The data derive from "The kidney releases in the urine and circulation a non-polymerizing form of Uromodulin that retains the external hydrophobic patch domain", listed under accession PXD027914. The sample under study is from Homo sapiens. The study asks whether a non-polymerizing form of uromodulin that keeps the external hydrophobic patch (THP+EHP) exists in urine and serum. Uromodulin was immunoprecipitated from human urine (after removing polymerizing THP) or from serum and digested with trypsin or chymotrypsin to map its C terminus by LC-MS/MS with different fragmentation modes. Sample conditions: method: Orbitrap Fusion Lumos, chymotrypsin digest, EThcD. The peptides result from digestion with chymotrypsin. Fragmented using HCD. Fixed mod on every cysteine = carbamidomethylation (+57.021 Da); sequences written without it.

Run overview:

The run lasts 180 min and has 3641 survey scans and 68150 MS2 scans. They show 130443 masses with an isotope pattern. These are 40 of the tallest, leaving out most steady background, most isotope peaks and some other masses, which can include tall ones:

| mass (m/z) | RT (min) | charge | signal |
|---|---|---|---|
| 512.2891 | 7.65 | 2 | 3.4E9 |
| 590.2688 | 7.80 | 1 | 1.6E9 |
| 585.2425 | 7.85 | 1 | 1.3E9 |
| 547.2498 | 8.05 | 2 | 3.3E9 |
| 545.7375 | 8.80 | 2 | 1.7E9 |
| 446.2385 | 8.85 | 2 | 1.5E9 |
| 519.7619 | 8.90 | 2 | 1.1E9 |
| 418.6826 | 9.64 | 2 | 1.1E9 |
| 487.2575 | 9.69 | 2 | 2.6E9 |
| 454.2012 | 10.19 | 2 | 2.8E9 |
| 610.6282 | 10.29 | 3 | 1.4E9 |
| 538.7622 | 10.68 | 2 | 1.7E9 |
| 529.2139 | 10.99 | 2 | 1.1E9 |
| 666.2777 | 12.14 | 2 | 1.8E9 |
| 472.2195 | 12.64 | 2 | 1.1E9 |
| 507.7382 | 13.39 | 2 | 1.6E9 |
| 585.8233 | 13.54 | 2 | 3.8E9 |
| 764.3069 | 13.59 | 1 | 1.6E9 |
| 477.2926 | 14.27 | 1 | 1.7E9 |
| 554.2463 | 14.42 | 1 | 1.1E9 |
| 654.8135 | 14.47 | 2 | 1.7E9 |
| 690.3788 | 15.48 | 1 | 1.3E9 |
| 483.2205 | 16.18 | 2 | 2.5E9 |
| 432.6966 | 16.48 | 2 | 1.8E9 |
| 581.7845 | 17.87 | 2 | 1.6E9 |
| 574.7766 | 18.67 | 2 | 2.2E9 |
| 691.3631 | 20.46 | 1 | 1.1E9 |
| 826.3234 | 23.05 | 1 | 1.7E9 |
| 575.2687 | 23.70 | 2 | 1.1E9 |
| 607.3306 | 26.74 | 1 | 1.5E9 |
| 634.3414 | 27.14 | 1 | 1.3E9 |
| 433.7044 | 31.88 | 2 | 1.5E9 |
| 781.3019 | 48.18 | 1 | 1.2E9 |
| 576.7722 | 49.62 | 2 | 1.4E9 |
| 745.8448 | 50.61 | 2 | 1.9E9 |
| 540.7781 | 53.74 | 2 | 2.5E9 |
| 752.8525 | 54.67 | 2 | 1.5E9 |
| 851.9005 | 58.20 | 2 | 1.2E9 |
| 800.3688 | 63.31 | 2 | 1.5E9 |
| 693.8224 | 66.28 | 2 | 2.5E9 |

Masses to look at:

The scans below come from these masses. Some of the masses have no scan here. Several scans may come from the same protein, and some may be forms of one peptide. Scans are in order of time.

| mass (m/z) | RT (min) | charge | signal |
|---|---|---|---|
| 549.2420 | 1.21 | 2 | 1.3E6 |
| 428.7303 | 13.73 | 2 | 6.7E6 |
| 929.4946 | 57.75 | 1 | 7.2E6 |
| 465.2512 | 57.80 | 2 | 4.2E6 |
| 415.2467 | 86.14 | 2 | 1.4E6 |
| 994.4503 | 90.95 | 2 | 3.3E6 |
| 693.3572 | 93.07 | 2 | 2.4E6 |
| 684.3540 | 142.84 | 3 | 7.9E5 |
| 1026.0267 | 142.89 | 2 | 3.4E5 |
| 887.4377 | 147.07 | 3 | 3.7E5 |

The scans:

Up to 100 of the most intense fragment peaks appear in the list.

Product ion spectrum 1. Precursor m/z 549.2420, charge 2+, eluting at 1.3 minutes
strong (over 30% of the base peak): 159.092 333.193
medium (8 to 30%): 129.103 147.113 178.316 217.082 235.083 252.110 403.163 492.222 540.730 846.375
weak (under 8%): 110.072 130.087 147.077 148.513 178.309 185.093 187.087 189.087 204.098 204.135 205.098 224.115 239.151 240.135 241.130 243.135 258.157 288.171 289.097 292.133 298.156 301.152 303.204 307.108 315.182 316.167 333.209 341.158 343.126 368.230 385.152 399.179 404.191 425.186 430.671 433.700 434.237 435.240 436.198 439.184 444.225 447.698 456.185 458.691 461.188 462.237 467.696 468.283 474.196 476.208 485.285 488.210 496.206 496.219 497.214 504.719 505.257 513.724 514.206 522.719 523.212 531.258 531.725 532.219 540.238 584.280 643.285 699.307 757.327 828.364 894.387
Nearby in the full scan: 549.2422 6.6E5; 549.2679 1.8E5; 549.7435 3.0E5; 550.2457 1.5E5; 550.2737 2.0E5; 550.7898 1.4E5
Labelled peaks: {"147.077": "y2+", "204.098": "y3+", "341.158": "y4+", "456.185": "y5+", "584.280": "y6+", "699.307": "y7+", "846.375": "y8+", "492.222": "y9++", "252.110": "b2+", "399.179": "b3+", "514.206": "b4+", "757.327": "b6+", "894.387": "b7+", "447.698": "b7++", "476.208": "b8++", "504.719": "b9++", "828.364": "y8-H2O+", "235.083": "b2-NH3+", "439.184": "b7-NH3++", "467.696": "b8-NH3++", "496.206": "b9-NH3++", "224.115": "a2+", "540.238": "prec-H2O++", "540.730": "prec-NH3++", "496.219": "int DKDH", "110.072": "immonium H"}
Leading candidate: NHFDKDHGGA
How sure: high, 99%
Source protein: Alpha-actinin-4 (ACTN4, O43707)

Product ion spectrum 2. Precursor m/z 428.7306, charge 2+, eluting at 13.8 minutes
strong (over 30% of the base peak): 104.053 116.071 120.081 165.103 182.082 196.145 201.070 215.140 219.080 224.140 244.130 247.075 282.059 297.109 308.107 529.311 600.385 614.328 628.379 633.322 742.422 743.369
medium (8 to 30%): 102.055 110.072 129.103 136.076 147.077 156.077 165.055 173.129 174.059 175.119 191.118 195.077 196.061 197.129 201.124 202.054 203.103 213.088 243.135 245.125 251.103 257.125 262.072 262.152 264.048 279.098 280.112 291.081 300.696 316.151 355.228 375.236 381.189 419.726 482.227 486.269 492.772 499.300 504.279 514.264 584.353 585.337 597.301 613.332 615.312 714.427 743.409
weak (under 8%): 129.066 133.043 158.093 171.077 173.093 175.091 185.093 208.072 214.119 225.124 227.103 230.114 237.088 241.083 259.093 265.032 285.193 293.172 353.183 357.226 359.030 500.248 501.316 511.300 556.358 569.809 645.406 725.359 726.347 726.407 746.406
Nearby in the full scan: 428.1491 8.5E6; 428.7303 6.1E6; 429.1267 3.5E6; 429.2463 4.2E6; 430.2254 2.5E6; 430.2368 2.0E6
Labelled peaks: {"147.077": "y1+", "244.130": "y2+", "499.300": "y4+", "614.328": "y5+", "743.369": "y6+", "243.135": "b2+", "514.264": "b4+", "613.332": "b5+", "129.066": "y1-H2O+", "227.103": "y2-NH3+", "597.301": "y5-NH3+", "725.359": "y6-H2O+", "726.347": "y6-NH3+", "225.124": "b2-H2O+", "215.140": "a2+", "486.269": "a4+", "585.337": "a5+", "419.726": "prec-H2O++", "102.055": "immonium E"}
Leading candidate: LEDRVPQ
How sure: fairly high, 90%
Source protein: Alpha-actinin-4 (ACTN4, O43707)

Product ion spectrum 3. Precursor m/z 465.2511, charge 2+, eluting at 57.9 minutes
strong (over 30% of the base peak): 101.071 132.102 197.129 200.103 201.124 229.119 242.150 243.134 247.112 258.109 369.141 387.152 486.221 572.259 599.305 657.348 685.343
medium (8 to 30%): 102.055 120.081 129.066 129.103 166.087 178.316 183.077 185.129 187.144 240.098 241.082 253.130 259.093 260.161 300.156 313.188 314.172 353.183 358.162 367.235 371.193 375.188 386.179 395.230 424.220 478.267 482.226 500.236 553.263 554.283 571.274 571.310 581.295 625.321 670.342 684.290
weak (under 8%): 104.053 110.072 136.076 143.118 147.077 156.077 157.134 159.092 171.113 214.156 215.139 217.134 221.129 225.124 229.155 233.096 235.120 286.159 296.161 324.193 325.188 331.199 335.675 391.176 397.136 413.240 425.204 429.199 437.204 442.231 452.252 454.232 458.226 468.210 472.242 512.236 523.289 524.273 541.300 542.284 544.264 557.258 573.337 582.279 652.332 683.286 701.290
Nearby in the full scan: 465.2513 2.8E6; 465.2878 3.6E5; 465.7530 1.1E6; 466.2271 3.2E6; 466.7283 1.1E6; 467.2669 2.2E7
Labelled peaks: {"132.102": "y1+", "260.161": "y2+", "375.188": "y3+", "242.150": "b2+", "371.193": "b3+", "442.231": "b4+", "670.342": "b6+", "243.134": "y2-NH3+", "358.162": "y3-NH3+", "541.300": "y5-H2O+", "542.284": "y5-NH3+", "225.124": "b2-NH3+", "353.183": "b3-H2O+", "424.220": "b4-H2O+", "425.204": "b4-NH3+", "652.332": "b6-H2O+", "101.071": "a1+", "214.156": "a2+", "296.161": "int LEA-H2O", "300.156": "int AID", "314.172": "int LEA", "429.199": "int EAID", "102.055": "immonium E"}
Leading candidate: QLEAIDQL
How sure: high, 98%
Source protein: Alpha-actinin-4 (ACTN4, O43707)

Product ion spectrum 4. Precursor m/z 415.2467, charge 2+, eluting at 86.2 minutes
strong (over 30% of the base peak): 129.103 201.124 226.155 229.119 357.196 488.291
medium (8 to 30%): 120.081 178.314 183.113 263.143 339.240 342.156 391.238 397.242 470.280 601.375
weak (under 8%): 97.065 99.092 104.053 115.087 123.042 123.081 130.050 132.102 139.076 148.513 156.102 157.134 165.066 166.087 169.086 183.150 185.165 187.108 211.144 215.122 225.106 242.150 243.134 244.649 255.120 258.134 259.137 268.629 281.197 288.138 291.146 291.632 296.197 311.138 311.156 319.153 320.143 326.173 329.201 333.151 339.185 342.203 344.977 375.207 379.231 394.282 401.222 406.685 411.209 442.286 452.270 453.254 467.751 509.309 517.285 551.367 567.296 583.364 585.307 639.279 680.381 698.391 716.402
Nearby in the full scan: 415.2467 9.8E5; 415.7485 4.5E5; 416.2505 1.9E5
Labelled peaks: {"132.102": "y1+", "263.143": "y2+", "391.238": "y3+", "488.291": "y4+", "244.649": "y4++", "601.375": "y5+", "716.402": "y6+", "229.119": "b2+", "342.203": "b3+", "698.391": "b6+", "470.280": "y4-H2O+", "680.381": "b6-H2O+", "201.124": "a2+", "326.173": "int DIP", "339.240": "int IPK", "357.196": "int PKM", "104.053": "immonium M"}
Leading candidate: LDIPKML
How sure: high, 99%
Source protein: Alpha-actinin-4 (ACTN4, O43707) (or a close relative)

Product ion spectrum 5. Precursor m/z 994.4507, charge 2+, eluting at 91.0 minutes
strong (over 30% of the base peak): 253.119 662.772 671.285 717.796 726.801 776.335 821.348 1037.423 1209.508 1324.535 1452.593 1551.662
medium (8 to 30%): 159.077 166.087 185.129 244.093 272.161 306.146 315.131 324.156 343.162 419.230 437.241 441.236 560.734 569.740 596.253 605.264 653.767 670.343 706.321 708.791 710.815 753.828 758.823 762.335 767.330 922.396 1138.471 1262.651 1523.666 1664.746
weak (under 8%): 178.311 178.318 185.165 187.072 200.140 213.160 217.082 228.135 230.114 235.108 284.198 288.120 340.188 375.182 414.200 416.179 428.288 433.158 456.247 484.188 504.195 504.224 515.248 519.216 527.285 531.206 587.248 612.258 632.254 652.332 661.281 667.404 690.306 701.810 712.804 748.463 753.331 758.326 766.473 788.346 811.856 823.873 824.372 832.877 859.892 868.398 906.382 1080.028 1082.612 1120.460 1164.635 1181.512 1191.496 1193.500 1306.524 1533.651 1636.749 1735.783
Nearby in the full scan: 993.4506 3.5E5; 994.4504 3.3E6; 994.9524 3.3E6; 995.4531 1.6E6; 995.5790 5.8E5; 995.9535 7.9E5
Labelled peaks: {"166.087": "y1+", "253.119": "y2+", "324.156": "y3+", "437.241": "y4+", "375.182": "b3+", "504.224": "b4+", "706.321": "b6+", "821.348": "b7+", "922.396": "b8+", "1037.423": "b9+", "519.216": "b9++", "1138.471": "b10+", "569.740": "b10++", "1209.508": "b11+", "1324.535": "b12+", "662.772": "b12++", "1452.593": "b13+", "726.801": "b13++", "1551.662": "b14+", "776.335": "b14++", "1664.746": "b15+", "832.877": "b15++", "1735.783": "b16+", "868.398": "b16++", "235.108": "y2-H2O+", "306.146": "y3-H2O+", "419.230": "y4-H2O+", "1120.460": "b10-H2O+", "560.734": "b10-H2O++", "1191.496": "b11-H2O+", "596.253": "b11-H2O++", "1306.524": "b12-H2O+", "653.767": "b12-H2O++", "717.796": "b13-H2O++", "1533.651": "b14-H2O+", "767.330": "b14-H2O++", "823.873": "b15-H2O++", "824.372": "b15-NH3++", "1181.512": "a11+", "1523.666": "a14+", "1636.749": "a15+", "159.077": "int AS", "185.129": "int IA", "185.165": "int VI-CO", "187.072": "int AD", "200.140": "int QV-CO", "213.160": "int VI", "217.082": "int TD", "228.135": "int QV", "244.093": "int DQ", "272.161": "int IAS", "284.198": "int VIA", "288.120": "int DTA", "315.131": "int ADQ", "343.162": "int DQV", "414.200": "int ADQV", "416.179": "int TADQ", "433.158": "int TDTD", "456.247": "int DQVI"}
Leading candidate: MSRETTDTDTADQVIASF
How sure: high, 99%
Source protein: Alpha-actinin-4 (ACTN4, O43707)

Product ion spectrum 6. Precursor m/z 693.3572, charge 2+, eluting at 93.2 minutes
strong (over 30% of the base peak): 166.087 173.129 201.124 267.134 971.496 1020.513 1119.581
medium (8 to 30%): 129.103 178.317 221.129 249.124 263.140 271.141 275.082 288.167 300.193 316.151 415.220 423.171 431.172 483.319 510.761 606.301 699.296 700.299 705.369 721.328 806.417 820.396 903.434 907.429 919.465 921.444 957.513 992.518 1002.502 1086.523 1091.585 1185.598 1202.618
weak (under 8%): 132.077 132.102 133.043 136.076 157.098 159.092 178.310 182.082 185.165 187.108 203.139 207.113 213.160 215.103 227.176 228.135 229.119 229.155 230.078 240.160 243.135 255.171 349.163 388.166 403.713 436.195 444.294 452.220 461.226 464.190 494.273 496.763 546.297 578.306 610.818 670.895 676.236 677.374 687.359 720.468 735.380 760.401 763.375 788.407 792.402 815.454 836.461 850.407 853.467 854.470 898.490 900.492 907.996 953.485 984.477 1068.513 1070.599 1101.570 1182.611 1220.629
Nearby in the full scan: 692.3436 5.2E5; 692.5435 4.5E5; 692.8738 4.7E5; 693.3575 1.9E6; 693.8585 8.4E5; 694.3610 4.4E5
Labelled peaks: {"166.087": "y1+", "267.134": "y2+", "760.401": "y7+", "971.496": "y9+", "1086.523": "y10+", "1185.598": "y11+", "201.124": "b2+", "300.193": "b3+", "415.220": "b4+", "763.375": "b7+", "850.407": "b8+", "907.429": "b9+", "1020.513": "b10+", "510.761": "b10++", "1119.581": "b11+", "1220.629": "b12+", "610.818": "b12++", "249.124": "y2-H2O+", "953.485": "y9-H2O+", "1068.513": "y10-H2O+", "1002.502": "b10-H2O+", "1101.570": "b11-H2O+", "1202.618": "b12-H2O+", "173.129": "a2+", "735.380": "a7+", "992.518": "a10+", "1091.585": "a11+", "185.165": "int LV-CO", "187.108": "int VD-CO", "213.160": "int LV", "215.103": "int VD", "349.163": "int PNH", "436.195": "int PNHS", "464.190": "int DPNH", "606.301": "int PNHSGL"}
Leading candidate: SLVDPNHSGLVTF
How sure: high, 99%
Source protein: Alpha-actinin-4 (ACTN4, O43707)

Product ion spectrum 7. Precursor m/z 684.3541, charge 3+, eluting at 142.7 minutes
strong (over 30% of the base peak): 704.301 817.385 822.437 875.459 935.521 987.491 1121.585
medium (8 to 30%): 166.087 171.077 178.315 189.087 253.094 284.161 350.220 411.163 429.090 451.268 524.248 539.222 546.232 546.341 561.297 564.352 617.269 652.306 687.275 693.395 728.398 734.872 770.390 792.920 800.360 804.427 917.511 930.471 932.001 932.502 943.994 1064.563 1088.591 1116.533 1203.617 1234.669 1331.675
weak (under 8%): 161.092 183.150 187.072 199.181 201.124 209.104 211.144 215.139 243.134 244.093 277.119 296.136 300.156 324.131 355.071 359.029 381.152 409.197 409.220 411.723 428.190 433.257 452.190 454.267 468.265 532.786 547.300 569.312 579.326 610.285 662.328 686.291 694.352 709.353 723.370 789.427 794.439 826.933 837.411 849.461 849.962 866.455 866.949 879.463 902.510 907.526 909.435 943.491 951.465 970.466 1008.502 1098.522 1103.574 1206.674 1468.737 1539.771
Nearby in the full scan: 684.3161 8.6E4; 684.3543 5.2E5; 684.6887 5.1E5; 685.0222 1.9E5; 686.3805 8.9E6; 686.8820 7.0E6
Labelled peaks: {"166.087": "y1+", "546.232": "y4+", "617.269": "y5+", "704.301": "y6+", "817.385": "y7+", "409.197": "y7++", "930.471": "y8+", "987.491": "y9+", "1116.533": "y10+", "350.220": "b3+", "451.268": "b4+", "564.352": "b5+", "693.395": "b6+", "822.437": "b7+", "411.723": "b7++", "935.521": "b8+", "468.265": "b8++", "1064.563": "b9+", "532.786": "b9++", "1121.585": "b10+", "561.297": "b10++", "1234.669": "b11+", "879.463": "b16++", "943.491": "b17++", "277.119": "y2-NH3+", "686.291": "y6-H2O+", "687.275": "y6-NH3+", "800.360": "y7-NH3+", "970.466": "y9-NH3+", "1098.522": "y10-H2O+", "433.257": "b4-H2O+", "546.341": "b5-H2O+", "804.427": "b7-H2O+", "917.511": "b8-H2O+", "1103.574": "b10-H2O+", "794.439": "a7+", "907.526": "a8+", "1206.674": "a11+", "187.072": "int EG", "201.124": "int IS", "209.104": "int AH", "215.139": "int TI", "243.134": "int IE", "244.093": "int DQ", "253.094": "int HD", "296.136": "int SAH", "300.156": "int IEG", "324.131": "int AHD", "381.152": "int HDQ", "409.220": "int ISAH", "411.163": "int SAHD", "452.190": "int AHDQ", "943.994": "b17++ 13C"}
Leading candidate: IVHTIEEIEGLISAHDQF
How sure: high, 99%
Source protein: Alpha-actinin-4 (ACTN4, O43707)

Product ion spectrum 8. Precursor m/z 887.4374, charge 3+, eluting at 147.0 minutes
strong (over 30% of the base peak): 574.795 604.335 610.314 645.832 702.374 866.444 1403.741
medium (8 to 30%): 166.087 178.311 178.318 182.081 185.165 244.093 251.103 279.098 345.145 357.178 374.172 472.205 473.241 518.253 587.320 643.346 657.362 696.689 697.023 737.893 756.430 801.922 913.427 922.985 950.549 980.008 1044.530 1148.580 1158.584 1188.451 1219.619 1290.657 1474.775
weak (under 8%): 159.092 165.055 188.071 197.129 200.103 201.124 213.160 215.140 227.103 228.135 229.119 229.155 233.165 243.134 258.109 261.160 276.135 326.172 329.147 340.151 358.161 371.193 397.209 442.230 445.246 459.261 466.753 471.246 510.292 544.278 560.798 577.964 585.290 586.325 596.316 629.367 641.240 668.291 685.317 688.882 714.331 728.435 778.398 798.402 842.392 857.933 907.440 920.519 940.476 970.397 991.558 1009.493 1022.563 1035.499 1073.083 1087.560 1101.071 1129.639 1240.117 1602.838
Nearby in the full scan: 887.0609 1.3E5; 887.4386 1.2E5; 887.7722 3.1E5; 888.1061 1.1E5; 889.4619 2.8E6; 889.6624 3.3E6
Labelled peaks: {"182.081": "y1+", "345.145": "y2+", "778.398": "b7+", "907.440": "b8+", "1035.499": "b9+", "518.253": "b9++", "1148.580": "b10+", "574.795": "b10++", "1219.619": "b11+", "610.314": "b11++", "1290.657": "b12+", "645.832": "b12++", "1403.741": "b13+", "702.374": "b13++", "1474.775": "b14+", "737.893": "b14++", "1602.838": "b15+", "801.922": "b15++", "866.444": "b16++", "922.985": "b17++", "980.008": "b18++", "1044.530": "b19++", "1101.071": "b20++", "1158.584": "b21++", "1240.117": "b22++", "857.933": "b16-NH3++", "200.103": "int AQ", "201.124": "int VE-CO", "215.140": "int EL-CO", "228.135": "int LN", "229.119": "int VE", "243.134": "int EL", "244.093": "int QD", "251.103": "int DY-CO", "258.109": "int EQ", "279.098": "int DY", "329.147": "int AQE", "340.151": "int ELD-H2O", "357.178": "int VEQ", "358.161": "int ELD", "371.193": "int EQI", "442.230": "int EQIA", "472.205": "int NELD"}
Leading candidate: AAHQDRVEQIAAIAQELNELDYY
How sure: high, 99%
Source protein: Alpha-actinin-4 (ACTN4, O43707) (or a close relative)

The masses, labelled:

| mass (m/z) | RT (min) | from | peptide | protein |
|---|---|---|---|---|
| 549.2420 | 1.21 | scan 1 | NHFDKDHGGA | ACTN4 |
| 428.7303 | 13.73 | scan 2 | LEDRVPQ | ACTN4 |
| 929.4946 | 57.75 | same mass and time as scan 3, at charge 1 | QLEAIDQL | ACTN4 |
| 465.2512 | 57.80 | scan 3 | QLEAIDQL | ACTN4 |
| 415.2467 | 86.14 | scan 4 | LDIPKML | ACTN4 (or a close relative) |
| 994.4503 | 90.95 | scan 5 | MSRETTDTDTADQVIASF | ACTN4 |
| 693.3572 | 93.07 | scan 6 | SLVDPNHSGLVTF | ACTN4 |
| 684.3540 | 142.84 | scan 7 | IVHTIEEIEGLISAHDQF | ACTN4 |
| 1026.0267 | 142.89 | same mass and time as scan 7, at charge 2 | IVHTIEEIEGLISAHDQF | ACTN4 |
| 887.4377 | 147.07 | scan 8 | AAHQDRVEQIAAIAQELNELDYY | ACTN4 (or a close relative) |

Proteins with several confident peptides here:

- Scans 1, 2, 3, 4, 5, 6, 7 and 8: 8 peptides of Alpha-actinin-4 (ACTN4, O43707). These scans cover residues 235-241, 316-322, 464-486, 522-529, 556-573, 775-784, 816-828 and 835-852 of its 911 residues. 2 of the peptides could also come from a close relative.